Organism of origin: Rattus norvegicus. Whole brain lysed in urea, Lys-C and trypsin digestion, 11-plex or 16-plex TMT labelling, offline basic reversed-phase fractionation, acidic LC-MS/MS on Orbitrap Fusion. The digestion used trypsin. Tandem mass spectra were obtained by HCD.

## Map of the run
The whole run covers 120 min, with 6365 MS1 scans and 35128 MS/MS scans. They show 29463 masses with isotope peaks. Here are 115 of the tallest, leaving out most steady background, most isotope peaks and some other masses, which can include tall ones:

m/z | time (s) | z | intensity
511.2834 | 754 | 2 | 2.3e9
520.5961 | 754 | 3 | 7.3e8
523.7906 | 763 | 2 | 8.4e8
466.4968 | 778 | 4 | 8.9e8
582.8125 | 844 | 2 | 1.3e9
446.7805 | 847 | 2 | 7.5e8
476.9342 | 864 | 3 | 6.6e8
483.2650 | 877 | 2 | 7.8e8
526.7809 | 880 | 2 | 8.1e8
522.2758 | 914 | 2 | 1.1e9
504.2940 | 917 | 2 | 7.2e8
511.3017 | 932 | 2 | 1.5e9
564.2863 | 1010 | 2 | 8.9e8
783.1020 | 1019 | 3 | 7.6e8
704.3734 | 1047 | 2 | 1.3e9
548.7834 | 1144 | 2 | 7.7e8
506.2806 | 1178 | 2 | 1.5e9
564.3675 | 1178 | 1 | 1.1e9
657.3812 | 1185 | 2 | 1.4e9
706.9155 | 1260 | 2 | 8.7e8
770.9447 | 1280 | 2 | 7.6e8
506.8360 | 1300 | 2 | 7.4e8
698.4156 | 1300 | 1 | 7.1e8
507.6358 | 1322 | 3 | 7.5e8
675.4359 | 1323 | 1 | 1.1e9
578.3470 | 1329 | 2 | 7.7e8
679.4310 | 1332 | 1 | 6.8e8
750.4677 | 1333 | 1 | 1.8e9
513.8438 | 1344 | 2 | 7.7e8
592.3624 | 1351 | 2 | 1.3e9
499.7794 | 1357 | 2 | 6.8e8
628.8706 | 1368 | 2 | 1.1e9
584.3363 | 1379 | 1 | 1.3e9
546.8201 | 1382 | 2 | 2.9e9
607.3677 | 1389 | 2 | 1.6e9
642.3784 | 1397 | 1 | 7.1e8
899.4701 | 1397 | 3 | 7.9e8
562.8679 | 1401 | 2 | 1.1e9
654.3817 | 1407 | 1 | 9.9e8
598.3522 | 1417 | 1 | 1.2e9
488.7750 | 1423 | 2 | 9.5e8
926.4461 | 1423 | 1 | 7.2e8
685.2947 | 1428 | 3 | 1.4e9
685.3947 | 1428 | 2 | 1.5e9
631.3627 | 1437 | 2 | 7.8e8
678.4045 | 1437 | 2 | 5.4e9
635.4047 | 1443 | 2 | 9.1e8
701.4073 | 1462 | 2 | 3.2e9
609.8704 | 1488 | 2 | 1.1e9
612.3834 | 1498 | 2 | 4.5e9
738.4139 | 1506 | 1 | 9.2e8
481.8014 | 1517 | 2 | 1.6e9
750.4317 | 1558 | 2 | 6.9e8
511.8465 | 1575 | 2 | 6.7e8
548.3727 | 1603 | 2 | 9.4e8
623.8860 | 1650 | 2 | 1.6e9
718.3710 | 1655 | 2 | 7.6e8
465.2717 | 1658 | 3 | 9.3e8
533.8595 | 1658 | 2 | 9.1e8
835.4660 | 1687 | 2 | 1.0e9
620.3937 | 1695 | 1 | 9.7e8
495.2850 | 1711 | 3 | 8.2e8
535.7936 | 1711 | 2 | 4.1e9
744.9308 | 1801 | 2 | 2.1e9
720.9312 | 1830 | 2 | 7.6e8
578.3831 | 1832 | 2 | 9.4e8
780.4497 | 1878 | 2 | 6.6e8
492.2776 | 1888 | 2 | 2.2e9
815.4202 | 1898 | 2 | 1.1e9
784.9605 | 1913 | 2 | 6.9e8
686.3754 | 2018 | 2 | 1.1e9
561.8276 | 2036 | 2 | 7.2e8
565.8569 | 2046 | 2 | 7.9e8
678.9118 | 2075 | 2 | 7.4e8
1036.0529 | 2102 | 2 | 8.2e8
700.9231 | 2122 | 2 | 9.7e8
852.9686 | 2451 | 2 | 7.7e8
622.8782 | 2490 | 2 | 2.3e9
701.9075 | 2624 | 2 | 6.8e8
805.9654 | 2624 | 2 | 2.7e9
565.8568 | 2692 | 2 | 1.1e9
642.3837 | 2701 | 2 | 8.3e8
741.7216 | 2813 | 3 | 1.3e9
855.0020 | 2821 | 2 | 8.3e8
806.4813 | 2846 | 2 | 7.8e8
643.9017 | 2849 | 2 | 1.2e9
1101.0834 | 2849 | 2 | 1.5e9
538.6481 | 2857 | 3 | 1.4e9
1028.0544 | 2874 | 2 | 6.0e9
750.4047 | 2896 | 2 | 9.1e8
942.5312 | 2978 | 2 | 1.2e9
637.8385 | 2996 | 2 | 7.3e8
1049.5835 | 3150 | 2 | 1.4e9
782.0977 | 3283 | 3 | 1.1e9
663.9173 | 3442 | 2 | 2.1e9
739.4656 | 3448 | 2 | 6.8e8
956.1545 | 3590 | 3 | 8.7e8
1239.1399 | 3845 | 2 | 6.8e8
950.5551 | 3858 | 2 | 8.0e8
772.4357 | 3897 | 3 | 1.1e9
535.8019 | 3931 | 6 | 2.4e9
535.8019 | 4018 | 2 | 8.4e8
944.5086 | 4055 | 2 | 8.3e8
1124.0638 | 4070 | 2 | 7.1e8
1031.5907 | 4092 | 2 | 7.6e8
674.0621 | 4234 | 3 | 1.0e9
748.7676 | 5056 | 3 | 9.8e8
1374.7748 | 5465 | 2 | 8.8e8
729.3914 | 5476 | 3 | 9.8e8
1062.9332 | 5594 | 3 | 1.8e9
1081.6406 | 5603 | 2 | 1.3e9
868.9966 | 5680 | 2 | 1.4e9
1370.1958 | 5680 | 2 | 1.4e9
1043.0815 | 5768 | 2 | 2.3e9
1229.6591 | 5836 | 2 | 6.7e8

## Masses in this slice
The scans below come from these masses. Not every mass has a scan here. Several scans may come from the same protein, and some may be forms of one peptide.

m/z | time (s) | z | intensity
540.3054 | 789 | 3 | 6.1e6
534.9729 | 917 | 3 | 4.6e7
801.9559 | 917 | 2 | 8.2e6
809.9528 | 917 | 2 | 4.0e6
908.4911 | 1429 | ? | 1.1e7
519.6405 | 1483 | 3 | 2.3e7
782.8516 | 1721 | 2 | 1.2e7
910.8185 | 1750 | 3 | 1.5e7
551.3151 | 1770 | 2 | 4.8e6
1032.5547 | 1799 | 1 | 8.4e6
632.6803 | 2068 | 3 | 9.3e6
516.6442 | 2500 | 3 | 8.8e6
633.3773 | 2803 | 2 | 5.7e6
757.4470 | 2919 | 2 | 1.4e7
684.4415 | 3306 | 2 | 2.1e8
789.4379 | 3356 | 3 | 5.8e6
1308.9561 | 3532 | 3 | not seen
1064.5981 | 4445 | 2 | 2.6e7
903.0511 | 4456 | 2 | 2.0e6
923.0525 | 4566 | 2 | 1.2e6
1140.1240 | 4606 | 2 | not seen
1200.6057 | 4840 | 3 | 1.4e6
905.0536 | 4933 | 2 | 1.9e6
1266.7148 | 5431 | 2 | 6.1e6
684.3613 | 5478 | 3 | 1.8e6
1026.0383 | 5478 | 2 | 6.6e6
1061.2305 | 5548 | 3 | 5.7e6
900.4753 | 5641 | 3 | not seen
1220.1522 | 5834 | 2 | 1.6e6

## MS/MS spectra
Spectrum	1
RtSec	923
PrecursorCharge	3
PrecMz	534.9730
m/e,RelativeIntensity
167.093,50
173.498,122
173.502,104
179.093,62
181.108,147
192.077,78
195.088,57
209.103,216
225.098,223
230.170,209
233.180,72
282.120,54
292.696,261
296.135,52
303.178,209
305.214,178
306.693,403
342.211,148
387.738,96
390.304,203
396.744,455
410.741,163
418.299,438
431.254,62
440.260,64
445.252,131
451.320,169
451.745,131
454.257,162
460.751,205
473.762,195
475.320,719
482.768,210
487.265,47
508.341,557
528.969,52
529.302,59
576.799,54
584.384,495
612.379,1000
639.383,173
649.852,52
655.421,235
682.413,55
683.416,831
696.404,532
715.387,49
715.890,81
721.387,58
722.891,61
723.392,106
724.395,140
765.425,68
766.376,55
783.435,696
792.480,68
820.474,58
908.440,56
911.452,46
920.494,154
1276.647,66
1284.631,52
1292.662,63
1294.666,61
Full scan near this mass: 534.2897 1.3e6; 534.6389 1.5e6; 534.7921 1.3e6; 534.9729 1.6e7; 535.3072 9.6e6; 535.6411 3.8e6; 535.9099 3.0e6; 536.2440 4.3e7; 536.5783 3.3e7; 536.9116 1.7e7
First choice: [TMTpro]-IGHAHSGMGK[TMTpro]
Match confidence: 99%
Other possibilities: none in contention
From: Synapsin-2 (Syn2, Q63537)
What each peak is:
167.093  GH-CO internal
181.108  HA-CO internal
195.088  GH internal
209.103  HA internal
225.098  HS internal
282.120  HSG internal
296.135  AHS internal
305.214  intact tag
306.693  b3++
342.211  b4++
390.304  a1
410.741  b5++
418.299  b1
445.252  b6-H2O++
451.320  y1
451.745  y6-H2O++
454.257  b6++
460.751  y6++
473.762  b7-H2O++
475.320  b2
482.768  b7++
487.265  y7-H2O++
508.341  y2
528.969  p-H2O+++
529.302  p-NH3+++
576.799  b9++
584.384  a3
612.379  b3
639.383  y3
655.421  a4
683.416  b4
696.404  y4
765.425  y5-H2O
783.435  y5
792.480  a5
820.474  b5
920.494  y6

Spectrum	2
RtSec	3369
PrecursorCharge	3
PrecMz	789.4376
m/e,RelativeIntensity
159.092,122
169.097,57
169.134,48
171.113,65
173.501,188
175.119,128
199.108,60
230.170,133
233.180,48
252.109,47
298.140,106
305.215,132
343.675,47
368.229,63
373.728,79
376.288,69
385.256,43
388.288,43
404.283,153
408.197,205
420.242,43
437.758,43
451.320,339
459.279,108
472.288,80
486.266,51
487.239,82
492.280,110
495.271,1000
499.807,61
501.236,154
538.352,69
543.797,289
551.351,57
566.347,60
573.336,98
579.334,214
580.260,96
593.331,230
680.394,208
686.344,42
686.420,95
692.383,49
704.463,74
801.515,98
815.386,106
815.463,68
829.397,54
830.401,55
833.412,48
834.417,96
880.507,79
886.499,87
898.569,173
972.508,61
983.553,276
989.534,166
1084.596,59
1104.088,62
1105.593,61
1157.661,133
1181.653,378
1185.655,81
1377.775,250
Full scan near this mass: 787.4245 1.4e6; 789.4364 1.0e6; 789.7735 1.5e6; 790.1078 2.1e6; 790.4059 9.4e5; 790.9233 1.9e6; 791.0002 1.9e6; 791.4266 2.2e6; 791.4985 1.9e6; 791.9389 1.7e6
First choice: [TMTpro]-RVGEQDPVPTPAELTSPIR
Match confidence: 98%
Other possibilities: none in contention
From: Sorbin and SH3 domain containing 1 (Sorbs1, A0ABK0LDC1)
What each peak is:
169.097  PA internal
171.113  PT-CO internal
175.119  y1
199.108  PT internal
298.140  PAE internal
305.215  intact tag
368.229  y3-NH3
373.728  b4++
385.256  y3
437.758  b5++
472.288  y4
486.266  b6-H2O++
492.280  y9++
495.271  b6++
543.797  b7++
573.336  y5
593.331  b8++
686.420  y6
692.383  b10++
815.463  y7
886.499  y8
972.508  b6-NH3
983.553  y9
989.534  b6
1084.596  y10
1157.661  a8
1181.653  y11
1185.655  b8
1377.775  y13

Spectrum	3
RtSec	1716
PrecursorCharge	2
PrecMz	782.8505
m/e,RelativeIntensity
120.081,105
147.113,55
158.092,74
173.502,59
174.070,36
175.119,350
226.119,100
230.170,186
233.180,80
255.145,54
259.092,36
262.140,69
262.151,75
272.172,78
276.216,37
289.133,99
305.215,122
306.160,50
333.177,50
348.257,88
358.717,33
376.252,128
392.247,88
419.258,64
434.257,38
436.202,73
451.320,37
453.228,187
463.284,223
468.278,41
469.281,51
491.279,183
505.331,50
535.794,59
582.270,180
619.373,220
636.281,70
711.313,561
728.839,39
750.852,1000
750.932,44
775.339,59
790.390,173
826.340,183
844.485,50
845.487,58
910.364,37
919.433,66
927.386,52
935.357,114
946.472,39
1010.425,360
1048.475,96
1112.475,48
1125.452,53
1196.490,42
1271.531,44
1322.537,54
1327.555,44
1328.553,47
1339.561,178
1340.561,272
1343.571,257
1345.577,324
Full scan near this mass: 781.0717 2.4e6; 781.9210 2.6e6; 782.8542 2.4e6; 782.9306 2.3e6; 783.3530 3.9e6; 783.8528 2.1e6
First choice: [TMTpro]-ADM[Oxidation]TDEEFMR
Match confidence: 99%
Other possibilities: none in contention
From: Protein bassoon (Bsn, O88778)
What each peak is:
120.081  imm. F
158.092  y1-NH3
175.119  y1
289.133  y2-NH3
305.215  intact tag
306.160  y2
348.257  a1
376.252  b1
436.202  y3-NH3
453.228  y3
463.284  a2
491.279  b2
582.270  y4
711.313  y5
750.852  p-CH4SO++
790.390  b5-CH4SO
826.340  y6
910.364  y7-NH3
919.433  b6-CH4SO
927.386  y7
1010.425  y8-CH4SO
1048.475  b7-CH4SO
1112.475  b7
1125.452  y9-CH4SO

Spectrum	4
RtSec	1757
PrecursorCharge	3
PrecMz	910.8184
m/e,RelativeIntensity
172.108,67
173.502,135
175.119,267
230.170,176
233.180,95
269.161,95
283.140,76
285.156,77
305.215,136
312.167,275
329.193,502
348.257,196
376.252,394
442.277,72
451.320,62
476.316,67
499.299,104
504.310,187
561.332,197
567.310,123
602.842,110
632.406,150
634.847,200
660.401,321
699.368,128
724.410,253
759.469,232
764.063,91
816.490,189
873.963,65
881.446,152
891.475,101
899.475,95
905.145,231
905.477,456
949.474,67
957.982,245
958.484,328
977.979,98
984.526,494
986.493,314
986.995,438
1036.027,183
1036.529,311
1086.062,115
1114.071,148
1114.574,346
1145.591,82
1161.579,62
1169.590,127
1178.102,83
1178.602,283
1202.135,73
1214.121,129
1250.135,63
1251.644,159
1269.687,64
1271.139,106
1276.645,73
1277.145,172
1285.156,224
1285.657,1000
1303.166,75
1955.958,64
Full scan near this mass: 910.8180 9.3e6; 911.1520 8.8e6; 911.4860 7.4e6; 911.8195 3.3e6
First choice: [TMTpro]-AQGVVGPGPHEEQRPYPQGLPGR
Match confidence: 99%
Other possibilities: none in contention
From: Protein bassoon (Bsn, O88778)
What each peak is:
175.119  y1
283.140  PQG internal
285.156  QGV internal
305.215  intact tag
312.167  y3-NH3
329.193  y3
348.257  a1
376.252  b1
442.277  y4
476.316  a2
499.299  y5
504.310  b2
561.332  b3
602.842  b10++
632.406  a4
634.847  y11++
660.401  b4
699.368  y12++
724.410  y7
759.469  b5
816.490  b6
873.963  b14++
905.145  p-NH3+++
905.477  p-NH3+++ iso1
949.474  y17-NH3++
957.982  y17++
958.484  y17++ iso1
977.979  y18-NH3++
984.526  y9
986.493  y18++
986.995  y18++ iso1
1036.027  y19++
1036.529  y19++ iso1
1114.071  y21++
1114.574  y21++ iso1
1169.590  y22-NH3++
1178.102  y22++

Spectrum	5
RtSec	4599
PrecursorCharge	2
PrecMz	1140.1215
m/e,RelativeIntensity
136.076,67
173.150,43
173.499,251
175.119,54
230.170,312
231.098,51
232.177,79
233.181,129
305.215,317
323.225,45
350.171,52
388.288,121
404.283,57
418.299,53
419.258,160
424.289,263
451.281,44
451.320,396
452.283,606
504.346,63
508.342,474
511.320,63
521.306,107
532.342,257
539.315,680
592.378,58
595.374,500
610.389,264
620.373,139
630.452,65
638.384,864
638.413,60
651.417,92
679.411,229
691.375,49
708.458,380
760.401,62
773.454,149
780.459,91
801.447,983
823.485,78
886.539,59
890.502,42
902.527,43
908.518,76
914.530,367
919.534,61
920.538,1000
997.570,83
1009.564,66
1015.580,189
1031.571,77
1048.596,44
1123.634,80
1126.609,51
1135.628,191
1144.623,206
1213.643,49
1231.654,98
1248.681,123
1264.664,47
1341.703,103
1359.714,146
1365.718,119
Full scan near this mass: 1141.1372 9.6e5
First choice: [TMTpro]-FSVYITESQPDLSGK[TMTpro]
Match confidence: 99%
Other possibilities: none in contention
From: Translation initiation factor eIF2B subunit alpha (Eif2b1, Q64270)
What each peak is:
136.076  imm. Y
231.098  TE internal
305.215  intact tag
350.171  SVY internal
424.289  a1
451.320  y1
452.283  b1
508.342  y2
511.320  a2
521.306  b2-H2O
539.315  b2
595.374  y3
610.389  a3
620.373  b3-H2O
638.384  b3
708.458  y4
773.454  a4
801.447  b4
823.485  y5
886.539  a5
902.527  y6-H2O
914.530  b5
920.538  y6
997.570  b6-H2O
1015.580  b6
1031.571  y7-NH3
1048.596  y7
1126.609  b7-H2O
1135.628  y8
1144.623  b7
1213.643  b8-H2O
1231.654  b8
1264.664  y9
1341.703  b9-H2O
1359.714  b9
1365.718  y10

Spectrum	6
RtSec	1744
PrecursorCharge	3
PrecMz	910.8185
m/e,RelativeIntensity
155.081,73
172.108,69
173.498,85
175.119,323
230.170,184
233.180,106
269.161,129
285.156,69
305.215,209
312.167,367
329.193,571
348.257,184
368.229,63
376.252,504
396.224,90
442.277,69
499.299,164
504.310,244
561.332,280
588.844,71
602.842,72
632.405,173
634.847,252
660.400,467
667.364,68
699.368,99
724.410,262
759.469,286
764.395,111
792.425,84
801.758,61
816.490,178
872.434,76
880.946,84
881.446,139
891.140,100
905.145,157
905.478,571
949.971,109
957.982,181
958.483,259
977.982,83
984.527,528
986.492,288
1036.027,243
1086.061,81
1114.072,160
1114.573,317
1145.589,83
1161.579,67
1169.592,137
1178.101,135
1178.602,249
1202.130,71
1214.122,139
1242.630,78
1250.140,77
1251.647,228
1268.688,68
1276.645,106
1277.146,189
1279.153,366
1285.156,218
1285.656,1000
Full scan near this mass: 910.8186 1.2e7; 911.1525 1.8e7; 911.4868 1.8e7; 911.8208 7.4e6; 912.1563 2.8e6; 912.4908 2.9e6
Same precursor as scan 4 and at about the same time. Recurring here: that scan's y9, y11++, y12++, y17++, y18++, y19++, y21++ and y22++.
First choice: [TMTpro]-AQGVVGPGPHEEQRPYPQGLPGR
Match confidence: 99%
Other possibilities: none in contention
From: Protein bassoon (Bsn, O88778)
What each peak is:
155.081  GP internal
175.119  y1
285.156  QGV internal
305.215  intact tag
312.167  y3-NH3
329.193  y3
348.257  a1
376.252  b1
396.224  PQGL internal
442.277  y4
499.299  y5
504.310  b2
561.332  b3
602.842  b10++
632.405  a4
634.847  y11++
660.400  b4
667.364  b11++
699.368  y12++
724.410  y7
759.469  b5
816.490  b6
872.434  y15-NH3++
880.946  y15++
881.446  y15++ iso1
905.145  p-NH3+++
957.982  y17++
958.483  y17++ iso1
977.982  y18-NH3++
984.527  y9
986.492  y18++
1036.027  y19++
1114.072  y21++
1114.573  y21++ iso1
1169.592  y22-NH3++
1178.101  y22++
1178.602  y22++ iso1
1268.688  y11

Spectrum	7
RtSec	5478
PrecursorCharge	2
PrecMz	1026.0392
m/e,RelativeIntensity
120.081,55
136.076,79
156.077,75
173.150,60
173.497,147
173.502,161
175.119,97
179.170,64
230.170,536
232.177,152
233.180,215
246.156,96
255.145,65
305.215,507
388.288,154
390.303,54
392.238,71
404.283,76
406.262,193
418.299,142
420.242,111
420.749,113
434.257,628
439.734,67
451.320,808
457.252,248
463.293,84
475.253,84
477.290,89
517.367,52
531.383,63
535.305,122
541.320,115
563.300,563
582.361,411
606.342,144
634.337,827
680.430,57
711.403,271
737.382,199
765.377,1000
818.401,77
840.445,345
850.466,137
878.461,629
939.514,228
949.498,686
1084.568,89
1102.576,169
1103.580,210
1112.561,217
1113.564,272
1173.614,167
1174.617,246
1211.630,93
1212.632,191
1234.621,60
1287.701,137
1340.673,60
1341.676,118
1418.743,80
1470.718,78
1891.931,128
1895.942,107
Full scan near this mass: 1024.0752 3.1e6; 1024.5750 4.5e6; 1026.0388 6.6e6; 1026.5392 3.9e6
First choice: [TMTpro]-EEAMIAYVEEMK[TMTpro]
Match confidence: 99%
Other possibilities: none in contention
From: Acyl-CoA-binding domain-containing protein 5 (Acbd5, A0FKI7)
What each peak is:
136.076  imm. Y
305.215  intact tag
406.262  a1
434.257  b1
451.320  y1
535.305  a2
563.300  b2
582.361  y2
606.342  a3
634.337  b3
711.403  y3
737.382  a4
765.377  b4
840.445  y4
850.466  a5
878.461  b5
939.514  y5
949.498  b6
1084.568  y6-H2O
1102.576  y6
1103.580  y6 iso1
1112.561  b7
1113.564  b7 iso1
1173.614  y7
1211.630  b8
1340.673  b9

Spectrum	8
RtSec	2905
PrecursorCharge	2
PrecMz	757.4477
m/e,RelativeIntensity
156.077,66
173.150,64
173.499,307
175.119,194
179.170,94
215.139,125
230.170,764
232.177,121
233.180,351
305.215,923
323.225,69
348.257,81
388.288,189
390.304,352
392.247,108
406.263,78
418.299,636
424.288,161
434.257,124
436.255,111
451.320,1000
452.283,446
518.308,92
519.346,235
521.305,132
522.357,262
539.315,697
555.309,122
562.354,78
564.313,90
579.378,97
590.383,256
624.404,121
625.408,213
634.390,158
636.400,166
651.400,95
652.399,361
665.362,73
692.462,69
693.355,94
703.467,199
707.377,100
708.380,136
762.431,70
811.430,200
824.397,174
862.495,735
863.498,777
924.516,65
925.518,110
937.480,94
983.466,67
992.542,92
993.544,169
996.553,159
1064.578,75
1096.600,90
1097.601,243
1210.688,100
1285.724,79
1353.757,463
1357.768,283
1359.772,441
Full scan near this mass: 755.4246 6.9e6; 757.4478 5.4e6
First choice: [TMTpro]-ITALC[Carbamidomethyl]EAK[TMTpro]
Match confidence: 99%
Other possibilities: none in contention
From: Autophagy related 2A (Atg2a, A0A8I6A310)
What each peak is:
305.215  intact tag
390.304  a1
418.299  b1
451.320  y1
519.346  b2
522.357  y2
590.383  b3
651.400  y3
703.467  b4
811.430  y4
863.498  b5
924.516  y5
992.542  b6
1096.600  y7
Probably mixed in: [TMTpro]-MQEMLQK[TMTpro], charge 2, m/z 758.43; its peaks: b2 564.313, y2 579.378, y3 692.462, b3 693.355, b4 824.397, b5 937.480

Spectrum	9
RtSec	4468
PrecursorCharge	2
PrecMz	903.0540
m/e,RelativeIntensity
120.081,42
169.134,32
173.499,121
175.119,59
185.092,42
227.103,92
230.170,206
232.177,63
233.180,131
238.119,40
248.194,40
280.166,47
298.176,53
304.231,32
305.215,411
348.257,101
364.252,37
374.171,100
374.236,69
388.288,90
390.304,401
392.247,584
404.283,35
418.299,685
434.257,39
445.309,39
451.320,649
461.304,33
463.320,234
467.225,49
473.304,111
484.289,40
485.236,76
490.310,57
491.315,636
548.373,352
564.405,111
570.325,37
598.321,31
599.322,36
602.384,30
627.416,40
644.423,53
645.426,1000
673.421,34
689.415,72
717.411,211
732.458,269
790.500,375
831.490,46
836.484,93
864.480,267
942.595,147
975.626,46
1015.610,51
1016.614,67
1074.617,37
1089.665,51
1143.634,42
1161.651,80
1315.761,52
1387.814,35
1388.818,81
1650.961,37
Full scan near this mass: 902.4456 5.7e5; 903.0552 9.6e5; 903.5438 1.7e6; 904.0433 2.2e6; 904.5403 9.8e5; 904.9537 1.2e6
First choice: [TMTpro]-IPSASAALPELK[TMTpro]
Match confidence: 99%
Other possibilities: none in contention
From: Nicotinamide-nucleotide adenylyltransferase (Nmnat3, F7F588)
What each peak is:
305.215  intact tag
390.304  a1
418.299  b1
451.320  y1
485.236  PSASAA internal
564.405  y2
602.384  b3
645.426  a4
673.421  b4
790.500  y4
831.490  b6
1015.610  b8
1387.814  y11

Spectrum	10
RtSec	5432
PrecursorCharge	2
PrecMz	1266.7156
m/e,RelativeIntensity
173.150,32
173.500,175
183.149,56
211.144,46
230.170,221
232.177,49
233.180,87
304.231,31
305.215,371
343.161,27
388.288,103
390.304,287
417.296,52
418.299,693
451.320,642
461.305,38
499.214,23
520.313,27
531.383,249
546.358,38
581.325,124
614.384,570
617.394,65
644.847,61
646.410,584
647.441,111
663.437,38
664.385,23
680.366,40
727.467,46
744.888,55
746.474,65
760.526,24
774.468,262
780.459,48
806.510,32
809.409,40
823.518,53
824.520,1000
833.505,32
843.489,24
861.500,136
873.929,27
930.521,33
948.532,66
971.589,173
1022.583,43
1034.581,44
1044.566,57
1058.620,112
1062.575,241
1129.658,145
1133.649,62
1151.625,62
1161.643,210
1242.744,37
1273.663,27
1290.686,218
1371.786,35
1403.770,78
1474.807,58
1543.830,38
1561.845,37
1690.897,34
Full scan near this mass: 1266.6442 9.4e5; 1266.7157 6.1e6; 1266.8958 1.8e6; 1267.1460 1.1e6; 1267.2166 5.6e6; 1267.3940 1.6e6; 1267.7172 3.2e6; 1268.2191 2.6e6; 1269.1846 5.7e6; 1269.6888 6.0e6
First choice: [TMTpro]-IIDQSSNVEIASFPIYK[TMTpro]
Match confidence: 99%
Other possibilities: none in contention
From: RAB GTPase activating protein 1-like (Rabgap1l, A0A8I6AXS5)
What each peak is:
183.149  PI-CO internal
211.144  PI internal
305.215  intact tag
343.161  NVE internal
390.304  a1
418.299  b1
451.320  y1
531.383  b2
614.384  y2
646.410  b3
727.467  y3
746.474  a4
774.468  b4
806.510  y4-H2O
824.520  y4
833.505  a5
843.489  b5-H2O
861.500  b5
930.521  b6-H2O
948.532  b6
971.589  y5
1034.581  a7
1044.566  b7-H2O
1058.620  y6
1062.575  b7
1129.658  y7
1133.649  a8
1161.643  b8
1242.744  y8
1273.663  b9-NH3
1290.686  b9
1371.786  y9
1403.770  b10
1474.807  b11
1543.830  b12-H2O
1561.845  b12
1690.897  b13-H2O

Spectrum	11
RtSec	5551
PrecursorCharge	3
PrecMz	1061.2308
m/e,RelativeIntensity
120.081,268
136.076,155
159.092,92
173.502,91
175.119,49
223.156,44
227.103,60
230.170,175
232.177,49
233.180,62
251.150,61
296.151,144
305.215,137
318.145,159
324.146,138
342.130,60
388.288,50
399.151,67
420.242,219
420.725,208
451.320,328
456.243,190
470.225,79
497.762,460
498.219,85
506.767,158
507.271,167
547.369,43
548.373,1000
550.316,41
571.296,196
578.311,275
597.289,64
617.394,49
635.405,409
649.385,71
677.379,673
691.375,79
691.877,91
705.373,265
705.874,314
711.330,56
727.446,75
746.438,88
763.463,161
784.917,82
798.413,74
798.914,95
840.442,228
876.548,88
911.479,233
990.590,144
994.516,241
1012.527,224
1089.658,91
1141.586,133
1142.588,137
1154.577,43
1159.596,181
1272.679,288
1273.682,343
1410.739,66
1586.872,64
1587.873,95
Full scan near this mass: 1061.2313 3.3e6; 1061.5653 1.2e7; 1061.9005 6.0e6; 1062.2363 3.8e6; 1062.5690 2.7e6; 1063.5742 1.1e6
First choice: [TMTpro]-DSAVYATFLHWPEDGVVNLQSPK[TMTpro]
Match confidence: 99%
Other possibilities: none in contention
From: Tissue alpha-L-fucosidase (Fuca1, P17164)
What each peak is:
120.081  imm. F
136.076  imm. Y
159.092  imm. W
223.156  LH-CO internal
227.103  PE internal
251.150  LH internal
296.151  HW-CO internal
305.215  intact tag
324.146  HW internal
342.130  PED internal
399.151  PEDG internal
420.242  b1
451.320  y1
498.219  PEDGV internal
507.271  b2
548.373  y2
550.316  a3
578.311  b3
597.289  PEDGVV internal
617.394  y3-H2O
635.405  y3
649.385  a4
677.379  b4
705.373  b10++
705.874  b10++ iso1
746.438  y4-NH3
763.463  y4
798.413  b11++
798.914  b11++ iso1
840.442  b5
876.548  y5
911.479  b6
990.590  y6
994.516  b7-H2O
1012.527  b7
1089.658  y7
1141.586  b8-H2O
1142.588  b8-H2O iso1
1159.596  b8
1272.679  b9
1273.682  b9 iso1
1586.872  y12
1587.873  y12 iso1

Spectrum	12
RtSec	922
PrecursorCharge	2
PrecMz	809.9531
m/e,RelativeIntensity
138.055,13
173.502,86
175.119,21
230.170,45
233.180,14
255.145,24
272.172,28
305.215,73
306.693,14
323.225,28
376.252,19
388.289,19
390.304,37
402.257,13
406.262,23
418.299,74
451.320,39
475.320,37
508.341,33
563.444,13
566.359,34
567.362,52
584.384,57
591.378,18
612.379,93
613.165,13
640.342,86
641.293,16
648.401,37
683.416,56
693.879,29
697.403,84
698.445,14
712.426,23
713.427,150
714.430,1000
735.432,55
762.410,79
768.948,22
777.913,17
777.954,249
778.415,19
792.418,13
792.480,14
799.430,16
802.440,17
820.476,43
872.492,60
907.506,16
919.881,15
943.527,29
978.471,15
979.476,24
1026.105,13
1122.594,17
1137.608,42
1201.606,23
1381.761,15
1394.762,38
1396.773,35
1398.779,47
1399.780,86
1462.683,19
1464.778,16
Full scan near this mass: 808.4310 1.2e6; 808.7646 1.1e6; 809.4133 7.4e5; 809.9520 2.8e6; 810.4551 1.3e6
Relative to scan 1, this peptide measures about 15.99 Da heavier. Recurring here: scan 1's b1, b2, b3, b4, b5, y1 and y2. Shifted by that mass: scan 1's y5 to 799.430.
First choice: [TMTpro]-IGHAHSGM[Oxidation]GK[TMTpro]
Match confidence: 99%
Other possibilities: none in contention
From: Synapsin-2 (Syn2, Q63537)
What each peak is:
305.215  intact tag
390.304  a1
418.299  b1
451.320  y1
475.320  b2
508.341  y2
584.384  a3
591.378  y3-CH4SO
612.379  b3
648.401  y4-CH4SO
683.416  b4
735.432  y5-CH4SO
777.954  p-CH4SO++
792.480  a5
799.430  y5
820.476  b5
872.492  y6-CH4SO
907.506  b6
943.527  y7-CH4SO
1137.608  y9-CH4SO
1201.606  y9

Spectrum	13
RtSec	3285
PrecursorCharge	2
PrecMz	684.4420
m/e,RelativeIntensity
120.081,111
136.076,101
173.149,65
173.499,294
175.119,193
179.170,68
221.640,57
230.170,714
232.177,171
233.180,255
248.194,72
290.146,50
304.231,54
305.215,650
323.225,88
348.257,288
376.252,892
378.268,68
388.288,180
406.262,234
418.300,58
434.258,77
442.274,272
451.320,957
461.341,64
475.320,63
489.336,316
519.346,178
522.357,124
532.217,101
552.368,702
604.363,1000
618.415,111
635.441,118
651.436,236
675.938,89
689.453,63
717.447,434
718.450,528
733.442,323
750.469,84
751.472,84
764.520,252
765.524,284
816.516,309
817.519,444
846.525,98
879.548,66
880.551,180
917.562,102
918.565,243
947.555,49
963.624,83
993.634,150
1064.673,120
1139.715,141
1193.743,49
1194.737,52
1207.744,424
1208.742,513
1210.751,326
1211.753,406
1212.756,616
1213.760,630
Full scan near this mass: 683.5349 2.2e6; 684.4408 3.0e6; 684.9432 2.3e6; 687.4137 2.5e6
First choice: [TMTpro]-AIDLVTK[TMTpro]
Match confidence: 85%
Other possibilities: anything else, 15%
From: Vacuolar protein sorting-associated protein 4A (Vps4a, Q793F9)
What each peak is:
305.215  intact tag
348.257  a1
376.252  b1
451.320  y1
461.341  a2
489.336  b2
552.368  y2
604.363  b3
651.436  y3
689.453  a4
717.447  b4
764.520  y4
816.516  b5
879.548  y5
917.562  b6

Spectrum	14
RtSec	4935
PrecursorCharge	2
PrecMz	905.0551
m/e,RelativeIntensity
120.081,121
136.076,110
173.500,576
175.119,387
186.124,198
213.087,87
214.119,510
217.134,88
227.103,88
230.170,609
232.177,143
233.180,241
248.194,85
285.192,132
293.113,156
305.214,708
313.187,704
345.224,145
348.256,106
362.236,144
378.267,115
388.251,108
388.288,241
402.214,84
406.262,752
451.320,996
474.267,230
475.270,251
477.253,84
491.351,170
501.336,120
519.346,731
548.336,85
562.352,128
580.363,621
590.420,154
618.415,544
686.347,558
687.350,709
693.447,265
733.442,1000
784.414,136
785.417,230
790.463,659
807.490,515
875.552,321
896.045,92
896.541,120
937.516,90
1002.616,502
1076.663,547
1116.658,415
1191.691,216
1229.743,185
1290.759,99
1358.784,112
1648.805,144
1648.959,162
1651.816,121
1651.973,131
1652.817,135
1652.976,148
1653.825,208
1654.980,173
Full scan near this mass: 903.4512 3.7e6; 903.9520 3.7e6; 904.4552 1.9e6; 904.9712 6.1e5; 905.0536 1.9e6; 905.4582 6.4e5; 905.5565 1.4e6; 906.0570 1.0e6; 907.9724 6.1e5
First choice: [TMTpro]-TLVDGLVNIEK[TMTpro]
Match confidence: 99%
Other possibilities: none in contention
From: Rap guanine nucleotide exchange factor like 1 (Rapgefl1, A0A8J8XFA0)
What each peak is:
186.124  VN-CO internal
214.119  VN internal
305.214  intact tag
378.267  a1
406.262  b1
451.320  y1
491.351  a2
501.336  b2-H2O
519.346  b2
562.352  y2-H2O
580.363  y2
590.420  a3
618.415  b3
693.447  y3
733.442  b4
790.463  b5
807.490  y4
896.045  p-H2O++
896.541  p-NH3++
1002.616  b7
1076.663  y7
1116.658  b8
1191.691  y8
1229.743  b9
1290.759  y9
1358.784  b10

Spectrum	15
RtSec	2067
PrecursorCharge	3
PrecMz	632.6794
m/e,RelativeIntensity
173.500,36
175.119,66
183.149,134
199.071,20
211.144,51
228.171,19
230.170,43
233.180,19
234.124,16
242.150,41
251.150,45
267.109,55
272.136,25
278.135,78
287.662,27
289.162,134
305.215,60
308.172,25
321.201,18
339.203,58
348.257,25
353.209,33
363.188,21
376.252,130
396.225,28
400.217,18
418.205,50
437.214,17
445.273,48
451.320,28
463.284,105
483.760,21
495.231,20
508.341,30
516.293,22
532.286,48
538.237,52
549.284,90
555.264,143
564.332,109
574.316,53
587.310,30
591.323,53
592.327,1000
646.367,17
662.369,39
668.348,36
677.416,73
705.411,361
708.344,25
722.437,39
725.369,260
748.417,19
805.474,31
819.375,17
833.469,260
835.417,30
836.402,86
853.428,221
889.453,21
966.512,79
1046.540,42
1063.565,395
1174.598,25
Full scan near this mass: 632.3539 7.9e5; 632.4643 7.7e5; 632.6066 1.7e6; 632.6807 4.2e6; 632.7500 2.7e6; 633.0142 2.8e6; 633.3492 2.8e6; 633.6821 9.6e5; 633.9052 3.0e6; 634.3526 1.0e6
First choice: [TMTpro]-ASEIQPLQGIHENR
Match confidence: 99%
Other possibilities: none in contention
From: Major facilitator superfamily domain-containing protein 6 (Mfsd6, A6INV8)
What each peak is:
175.119  y1
183.149  PL-CO internal
211.144  PL internal
242.150  IQ internal
251.150  IH internal
267.109  HE internal
272.136  y2-NH3
278.135  y4++
289.162  y2
305.215  intact tag
308.172  GIH internal
339.203  IQP internal
348.257  a1
363.188  y6++
376.252  b1
396.225  PLQG internal
418.205  y3
437.214  GIHE internal
445.273  b2-H2O
463.284  b2
483.760  y8++
532.286  y9++
538.237  y4-NH3
555.264  y4
564.332  a3
574.316  b3-H2O
587.310  y10-H2O++
592.327  b3
646.367  PLQGIH internal
668.348  y5
677.416  a4
705.411  b4
708.344  y6-NH3
725.369  y6
805.474  a5
833.469  b5
835.417  y7-H2O
836.402  y7-NH3
853.428  y7
966.512  y8
1046.540  y9-NH3
1063.565  y9
1174.598  y10-NH3

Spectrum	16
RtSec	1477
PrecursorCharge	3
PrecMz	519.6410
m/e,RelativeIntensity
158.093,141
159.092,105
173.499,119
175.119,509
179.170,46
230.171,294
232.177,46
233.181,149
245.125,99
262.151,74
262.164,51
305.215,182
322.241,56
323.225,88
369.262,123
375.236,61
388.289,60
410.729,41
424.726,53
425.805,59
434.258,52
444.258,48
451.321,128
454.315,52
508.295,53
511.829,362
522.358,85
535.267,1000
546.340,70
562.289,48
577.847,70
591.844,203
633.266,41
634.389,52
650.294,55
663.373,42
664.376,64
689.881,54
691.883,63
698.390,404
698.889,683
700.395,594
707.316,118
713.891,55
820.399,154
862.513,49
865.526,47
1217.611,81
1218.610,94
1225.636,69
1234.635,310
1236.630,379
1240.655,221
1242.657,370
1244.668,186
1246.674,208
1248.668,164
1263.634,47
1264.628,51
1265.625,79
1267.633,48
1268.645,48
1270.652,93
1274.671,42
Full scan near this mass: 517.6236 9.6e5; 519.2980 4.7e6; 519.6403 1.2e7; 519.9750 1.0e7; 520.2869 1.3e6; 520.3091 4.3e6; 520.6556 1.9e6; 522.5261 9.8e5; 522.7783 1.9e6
First choice: [TMTpro]-K[TMTpro]LGDC[Carbamidomethyl]ISR
Match confidence: 99%
Other possibilities: none in contention
From: CD166 antigen (Alcam, O35112)
What each peak is:
158.093  y1-NH3
175.119  y1
245.125  y2-NH3
262.151  y2
305.215  intact tag
369.262  b1++
375.236  y3
425.805  b2++
454.315  b3++
511.829  b4++
535.267  y4
591.844  b5++
633.266  y5-NH3
650.294  y5
707.316  y6
820.399  y7

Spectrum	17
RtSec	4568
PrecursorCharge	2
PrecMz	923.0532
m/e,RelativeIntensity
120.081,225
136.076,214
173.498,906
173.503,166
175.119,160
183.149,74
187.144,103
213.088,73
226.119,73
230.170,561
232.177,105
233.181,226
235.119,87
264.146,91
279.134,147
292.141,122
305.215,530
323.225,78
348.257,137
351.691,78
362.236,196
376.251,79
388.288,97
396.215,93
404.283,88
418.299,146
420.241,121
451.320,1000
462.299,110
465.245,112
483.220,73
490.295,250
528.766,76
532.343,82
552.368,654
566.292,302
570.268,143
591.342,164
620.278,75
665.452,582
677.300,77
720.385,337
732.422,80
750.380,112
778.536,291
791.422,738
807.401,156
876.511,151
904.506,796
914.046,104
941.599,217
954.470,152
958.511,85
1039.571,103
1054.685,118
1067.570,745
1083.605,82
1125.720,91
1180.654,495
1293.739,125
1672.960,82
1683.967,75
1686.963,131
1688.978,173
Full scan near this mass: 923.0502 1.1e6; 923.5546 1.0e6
First choice: [TMTpro]-GQTEALYILTK[TMTpro]
Match confidence: 99%
Other possibilities: none in contention
From: BBSome complex member BBS5 (Bbs5, A0ABK0L514)
What each peak is:
136.076  imm. Y
305.215  intact tag
362.236  b1
451.320  y1
462.299  a2
490.295  b2
552.368  y2
591.342  b3
665.452  y3
720.385  b4
778.536  y4
791.422  b5
876.511  a6
904.506  b6
914.046  p-H2O++
941.599  y5
1039.571  a7
1054.685  y6
1067.570  b7
1125.720  y7
1180.654  b8
1293.739  b9

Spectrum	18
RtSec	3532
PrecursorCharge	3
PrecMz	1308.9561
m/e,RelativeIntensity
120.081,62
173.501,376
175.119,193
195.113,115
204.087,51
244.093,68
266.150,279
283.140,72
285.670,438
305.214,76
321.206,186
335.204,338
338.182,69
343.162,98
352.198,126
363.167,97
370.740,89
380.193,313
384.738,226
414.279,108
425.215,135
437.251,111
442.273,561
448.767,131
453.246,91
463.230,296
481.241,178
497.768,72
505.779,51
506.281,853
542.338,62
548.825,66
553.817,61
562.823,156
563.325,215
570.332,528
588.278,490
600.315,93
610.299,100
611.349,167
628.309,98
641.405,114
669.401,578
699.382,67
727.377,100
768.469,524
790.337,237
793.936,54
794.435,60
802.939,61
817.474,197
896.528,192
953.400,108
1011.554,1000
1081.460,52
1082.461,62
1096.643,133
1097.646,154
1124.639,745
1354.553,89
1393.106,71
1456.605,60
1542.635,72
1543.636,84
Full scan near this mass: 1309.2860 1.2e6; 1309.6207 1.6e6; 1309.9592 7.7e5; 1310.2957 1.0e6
First choice: [TMTpro]-HQVVQDLPPANTFVGTGDTTSTGSEQYSDYSYR
Match confidence: 99%
Other possibilities: none in contention
From: Protocadherin 1 (Pcdh1, A0A0G2K6T9)
What each peak is:
120.081  imm. F
175.119  y1
195.113  PP internal
244.093  QD internal
266.150  PPA internal
283.140  PAN internal
285.670  b2++
305.214  intact tag
335.204  b3++
338.182  y2
343.162  VQD internal
363.167  NTF internal
380.193  PPAN internal
384.738  b4++
414.279  a1
425.215  y3
442.273  b1
448.767  b5++
481.241  PPANT internal
497.768  b6-NH3++
506.281  b6++
542.338  a2
553.817  b7-H2O++
562.823  b7++
563.325  b7++ iso1
570.332  b2
588.278  y4
611.349  b8++
628.309  PPANTF internal
641.405  a3
669.401  b3
768.469  b4
790.337  y6
793.936  b12-H2O++
794.435  b12-H2O++ iso1
802.939  b12++
896.528  b5
953.400  y7
1011.554  b6
1081.460  y8
1082.461  y8 iso1
1096.643  a7
1097.646  a7 iso1
1124.639  b7
1354.553  y11
1542.635  y13
1543.636  y13 iso1

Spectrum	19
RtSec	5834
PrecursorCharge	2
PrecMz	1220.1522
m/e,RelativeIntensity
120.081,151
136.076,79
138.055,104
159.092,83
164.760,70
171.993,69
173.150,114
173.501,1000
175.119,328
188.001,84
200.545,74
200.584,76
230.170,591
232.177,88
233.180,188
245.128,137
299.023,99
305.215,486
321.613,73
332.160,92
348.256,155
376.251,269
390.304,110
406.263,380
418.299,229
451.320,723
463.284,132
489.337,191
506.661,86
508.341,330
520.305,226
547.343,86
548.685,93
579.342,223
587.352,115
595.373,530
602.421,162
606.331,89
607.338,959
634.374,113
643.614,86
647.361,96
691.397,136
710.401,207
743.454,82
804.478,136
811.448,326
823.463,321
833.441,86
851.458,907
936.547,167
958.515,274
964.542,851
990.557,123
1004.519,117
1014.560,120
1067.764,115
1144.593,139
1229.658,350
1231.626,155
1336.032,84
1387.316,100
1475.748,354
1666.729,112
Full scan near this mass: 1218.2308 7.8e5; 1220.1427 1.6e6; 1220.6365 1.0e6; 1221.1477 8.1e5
First choice: [TMTpro]-TGGSPFLPFSWFTDSGK[TMTpro]
Match confidence: 90%
Other possibilities: none in contention
From: Sterile alpha motif domain-containing protein 14 (Samd14, Q5BJU3)
What each peak is:
120.081  imm. F
159.092  imm. W
245.128  PF internal
305.215  intact tag
332.160  SPF internal
406.263  b1
451.320  y1
463.284  b2
508.341  y2
520.305  b3
579.342  a4
595.373  y3
607.338  b4
710.401  y4
811.448  y5
823.463  a6
833.441  b6-H2O
851.458  b6
936.547  a7
958.515  y6
964.542  b7
1144.593  y7
1231.626  y8
1475.748  y10

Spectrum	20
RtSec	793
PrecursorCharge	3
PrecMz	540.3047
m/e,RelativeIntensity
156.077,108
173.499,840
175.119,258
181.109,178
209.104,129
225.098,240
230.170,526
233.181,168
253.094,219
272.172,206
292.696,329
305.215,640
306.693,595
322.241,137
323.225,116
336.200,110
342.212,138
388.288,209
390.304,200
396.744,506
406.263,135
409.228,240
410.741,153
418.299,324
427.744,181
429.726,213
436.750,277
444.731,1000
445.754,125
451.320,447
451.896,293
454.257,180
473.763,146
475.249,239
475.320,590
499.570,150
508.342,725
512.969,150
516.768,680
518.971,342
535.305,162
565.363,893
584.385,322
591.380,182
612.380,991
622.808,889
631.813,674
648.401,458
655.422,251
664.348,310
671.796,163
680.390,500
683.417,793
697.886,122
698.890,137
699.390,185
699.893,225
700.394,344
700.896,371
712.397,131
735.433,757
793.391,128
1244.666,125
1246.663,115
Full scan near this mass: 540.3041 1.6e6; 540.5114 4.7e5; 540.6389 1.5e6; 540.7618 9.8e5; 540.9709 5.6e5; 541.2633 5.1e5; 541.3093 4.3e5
Same neutral mass as scan 12, at another charge, but 2 min earlier. Recurring here: that scan's b1, b2, b3, b4, y1 and y2.
First choice: [TMTpro]-IGHAHSGM[Oxidation]GK[TMTpro]
Match confidence: 98%
Other possibilities: none in contention
From: Synapsin-2 (Syn2, Q63537)
What each peak is:
305.215  intact tag
306.693  b3++
342.212  b4++
390.304  a1
410.741  b5++
418.299  b1
451.320  y1
454.257  b6++
473.763  b7-H2O++
475.320  b2
508.342  y2
518.971  p-CH4SO+++
584.385  a3
591.380  y3-CH4SO
612.380  b3
648.401  y4-CH4SO
655.422  a4
683.417  b4
712.397  y4
735.433  y5-CH4SO

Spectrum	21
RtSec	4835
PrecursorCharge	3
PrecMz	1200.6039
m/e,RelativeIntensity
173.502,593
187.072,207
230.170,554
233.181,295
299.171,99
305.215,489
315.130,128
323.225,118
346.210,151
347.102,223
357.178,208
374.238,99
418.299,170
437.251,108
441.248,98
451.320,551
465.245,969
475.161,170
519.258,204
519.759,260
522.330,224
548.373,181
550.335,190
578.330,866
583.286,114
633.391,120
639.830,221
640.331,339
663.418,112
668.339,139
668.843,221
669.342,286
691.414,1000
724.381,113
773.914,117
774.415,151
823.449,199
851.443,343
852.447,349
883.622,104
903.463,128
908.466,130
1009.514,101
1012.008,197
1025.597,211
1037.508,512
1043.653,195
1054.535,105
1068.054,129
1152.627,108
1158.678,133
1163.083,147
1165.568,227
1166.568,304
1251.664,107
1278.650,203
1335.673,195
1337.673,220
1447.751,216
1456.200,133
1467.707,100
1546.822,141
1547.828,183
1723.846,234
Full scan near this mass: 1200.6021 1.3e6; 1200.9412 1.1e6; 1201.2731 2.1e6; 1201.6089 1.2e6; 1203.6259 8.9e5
First choice: [TMTpro]-C[Carbamidomethyl]ILC[Carbamidomethyl]GEQLGMLGSAC[Carbamidomethyl]VVC[Carbamidomethyl]EDC[Carbamidomethyl]K[TMTpro]K[TMTpro]
Match confidence: 99%
Other possibilities: none in contention
From: Rabphilin-3A (Rph3a, P47709)
What each peak is:
187.072  GE internal
299.171  QLG internal
305.215  intact tag
315.130  GEQ internal
347.102  C[Carbamidomethyl]GE internal
437.251  a1
451.320  y1
465.245  b1
475.161  C[Carbamidomethyl]GEQ internal
522.330  y3++
550.335  a2
578.330  b2
663.418  a3
691.414  b3
724.381  y6++
773.914  y7++
774.415  y7++ iso1
823.449  y8++
851.443  b4
852.447  b4 iso1
883.622  y2
903.463  y9++
908.466  b5
1009.514  a6
1037.508  b6
1043.653  y3
1158.678  y4
1165.568  b7
1166.568  b7 iso1
1278.650  b8
1335.673  b9
1337.673  y18-H2O++
1447.751  y6
1546.822  y7
1547.828  y7 iso1
1723.846  b13

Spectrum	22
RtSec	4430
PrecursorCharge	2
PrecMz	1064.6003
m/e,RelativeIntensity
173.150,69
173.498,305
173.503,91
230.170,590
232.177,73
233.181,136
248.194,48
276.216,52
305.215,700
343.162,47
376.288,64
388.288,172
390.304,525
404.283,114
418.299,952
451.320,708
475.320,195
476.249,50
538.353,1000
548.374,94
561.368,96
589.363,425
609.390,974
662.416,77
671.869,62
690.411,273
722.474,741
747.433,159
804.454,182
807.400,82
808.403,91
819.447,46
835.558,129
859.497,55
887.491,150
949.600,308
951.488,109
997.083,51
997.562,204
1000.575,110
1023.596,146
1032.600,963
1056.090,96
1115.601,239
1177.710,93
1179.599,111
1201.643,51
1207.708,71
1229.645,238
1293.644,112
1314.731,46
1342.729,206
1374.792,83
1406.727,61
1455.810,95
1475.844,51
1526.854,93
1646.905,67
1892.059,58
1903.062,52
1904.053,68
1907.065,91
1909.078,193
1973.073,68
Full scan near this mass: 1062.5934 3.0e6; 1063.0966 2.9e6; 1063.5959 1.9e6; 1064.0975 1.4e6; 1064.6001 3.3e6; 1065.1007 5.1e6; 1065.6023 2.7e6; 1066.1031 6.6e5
First choice: [TMTpro]-IGNTGGM[Oxidation]LDNILASK[TMTpro]
Match confidence: 99%
Other possibilities: none in contention
From: ATP-citrate synthase (Acly, P16638)
What each peak is:
305.215  intact tag
343.162  LDN internal
390.304  a1
418.299  b1
451.320  y1
475.320  b2
538.353  y2
561.368  a3
589.363  b3
609.390  y3
662.416  a4
690.411  b4
722.474  y4
747.433  b5
804.454  b6
835.558  y5
887.491  b7-CH4SO
949.600  y6
951.488  b7
1000.575  b8-CH4SO
1032.600  p-CH4SO++
1056.090  p-NH3++
1115.601  b9-CH4SO
1177.710  y8
1179.599  b9
1229.645  b10-CH4SO
1293.644  b10
1342.729  b11-CH4SO
1374.792  y11-CH4SO
1406.727  b11
1455.810  b12-CH4SO
1475.844  y12-CH4SO
1526.854  b13-CH4SO
1646.905  y14-CH4SO

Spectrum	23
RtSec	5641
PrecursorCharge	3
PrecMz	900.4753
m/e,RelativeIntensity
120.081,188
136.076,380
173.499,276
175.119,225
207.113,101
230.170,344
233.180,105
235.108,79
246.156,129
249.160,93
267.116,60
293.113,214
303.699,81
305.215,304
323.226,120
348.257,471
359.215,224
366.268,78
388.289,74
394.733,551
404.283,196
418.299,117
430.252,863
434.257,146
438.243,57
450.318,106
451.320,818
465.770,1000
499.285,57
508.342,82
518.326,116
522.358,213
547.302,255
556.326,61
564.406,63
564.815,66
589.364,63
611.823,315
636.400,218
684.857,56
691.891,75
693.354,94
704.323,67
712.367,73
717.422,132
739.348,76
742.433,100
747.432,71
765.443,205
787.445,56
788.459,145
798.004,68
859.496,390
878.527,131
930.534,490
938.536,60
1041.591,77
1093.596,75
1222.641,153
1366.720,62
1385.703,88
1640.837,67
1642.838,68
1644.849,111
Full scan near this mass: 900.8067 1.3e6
First choice: [TMTpro]-VNAQAAAYEYMAAYIENAK[TMTpro]
Match confidence: 99%
Other possibilities: none in contention
From: COP9 signalosome complex subunit 5 (Cops5, F7EUU4)
What each peak is:
136.076  imm. Y
305.215  intact tag
404.283  b1
451.320  y1
518.326  b2
522.358  y2
589.364  b3
636.400  y3
717.422  b4
747.432  y4-H2O
765.443  y4
788.459  b5
859.496  b6
878.527  y5
930.534  b7
1041.591  y6
1093.596  b8
1222.641  b9
1385.703  b10

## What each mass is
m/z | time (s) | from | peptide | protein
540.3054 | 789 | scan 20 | [TMTpro]-IGHAHSGM[Oxidation]GK[TMTpro] | Syn2
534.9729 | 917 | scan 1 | [TMTpro]-IGHAHSGMGK[TMTpro] | Syn2
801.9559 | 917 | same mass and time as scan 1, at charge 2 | [TMTpro]-IGHAHSGMGK[TMTpro] | Syn2
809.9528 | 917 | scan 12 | [TMTpro]-IGHAHSGM[Oxidation]GK[TMTpro] | Syn2
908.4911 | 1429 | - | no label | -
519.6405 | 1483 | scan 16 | [TMTpro]-K[TMTpro]LGDC[Carbamidomethyl]ISR | Alcam
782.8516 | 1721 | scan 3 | [TMTpro]-ADM[Oxidation]TDEEFMR | Bsn
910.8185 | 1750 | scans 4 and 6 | [TMTpro]-AQGVVGPGPHEEQRPYPQGLPGR | Bsn
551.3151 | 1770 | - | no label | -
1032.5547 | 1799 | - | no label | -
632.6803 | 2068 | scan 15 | [TMTpro]-ASEIQPLQGIHENR | Mfsd6
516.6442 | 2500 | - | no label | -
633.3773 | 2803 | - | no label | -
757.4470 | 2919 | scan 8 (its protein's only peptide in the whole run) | [TMTpro]-ITALC[Carbamidomethyl]EAK[TMTpro] | Atg2a (rests on one peptide)
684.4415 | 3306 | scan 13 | [TMTpro]-AIDLVTK[TMTpro] | Vps4a
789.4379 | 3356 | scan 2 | [TMTpro]-RVGEQDPVPTPAELTSPIR | Sorbs1
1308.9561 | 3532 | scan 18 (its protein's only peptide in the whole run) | [TMTpro]-HQVVQDLPPANTFVGTGDTTSTGSEQYSDYSYR | Pcdh1 (rests on one peptide)
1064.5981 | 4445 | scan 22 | [TMTpro]-IGNTGGM[Oxidation]LDNILASK[TMTpro] | Acly
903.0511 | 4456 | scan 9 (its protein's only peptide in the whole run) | [TMTpro]-IPSASAALPELK[TMTpro] | Nmnat3 (rests on one peptide)
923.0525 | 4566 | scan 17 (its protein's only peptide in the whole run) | [TMTpro]-GQTEALYILTK[TMTpro] | Bbs5 (rests on one peptide)
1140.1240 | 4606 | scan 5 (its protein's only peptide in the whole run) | [TMTpro]-FSVYITESQPDLSGK[TMTpro] | Eif2b1 (rests on one peptide)
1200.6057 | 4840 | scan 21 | [TMTpro]-C[Carbamidomethyl]ILC[Carbamidomethyl]GEQLGMLGSAC[Carbamidomethyl]VVC[Carbamidomethyl]EDC[Carbamidomethyl]K[TMTpro]K[TMTpro] | Rph3a
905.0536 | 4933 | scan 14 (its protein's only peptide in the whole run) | [TMTpro]-TLVDGLVNIEK[TMTpro] | Rapgefl1 (rests on one peptide)
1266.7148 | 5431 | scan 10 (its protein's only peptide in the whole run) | [TMTpro]-IIDQSSNVEIASFPIYK[TMTpro] | Rabgap1l (rests on one peptide)
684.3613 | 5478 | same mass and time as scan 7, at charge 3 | [TMTpro]-EEAMIAYVEEMK[TMTpro] | Acbd5
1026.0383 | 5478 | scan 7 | [TMTpro]-EEAMIAYVEEMK[TMTpro] | Acbd5
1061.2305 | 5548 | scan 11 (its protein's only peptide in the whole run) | [TMTpro]-DSAVYATFLHWPEDGVVNLQSPK[TMTpro] | Fuca1 (rests on one peptide)
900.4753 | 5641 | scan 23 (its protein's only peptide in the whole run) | [TMTpro]-VNAQAAAYEYMAAYIENAK[TMTpro] | Cops5 (rests on one peptide)
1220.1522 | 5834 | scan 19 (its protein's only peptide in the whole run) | [TMTpro]-TGGSPFLPFSWFTDSGK[TMTpro] | Samd14 (rests on one peptide)

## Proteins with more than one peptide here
- Scans 3, 4 and 6: 2 peptides of Protein bassoon (Bsn, O88778). These scans cover residues 831-840 and 1950-1972 of its 3938 residues.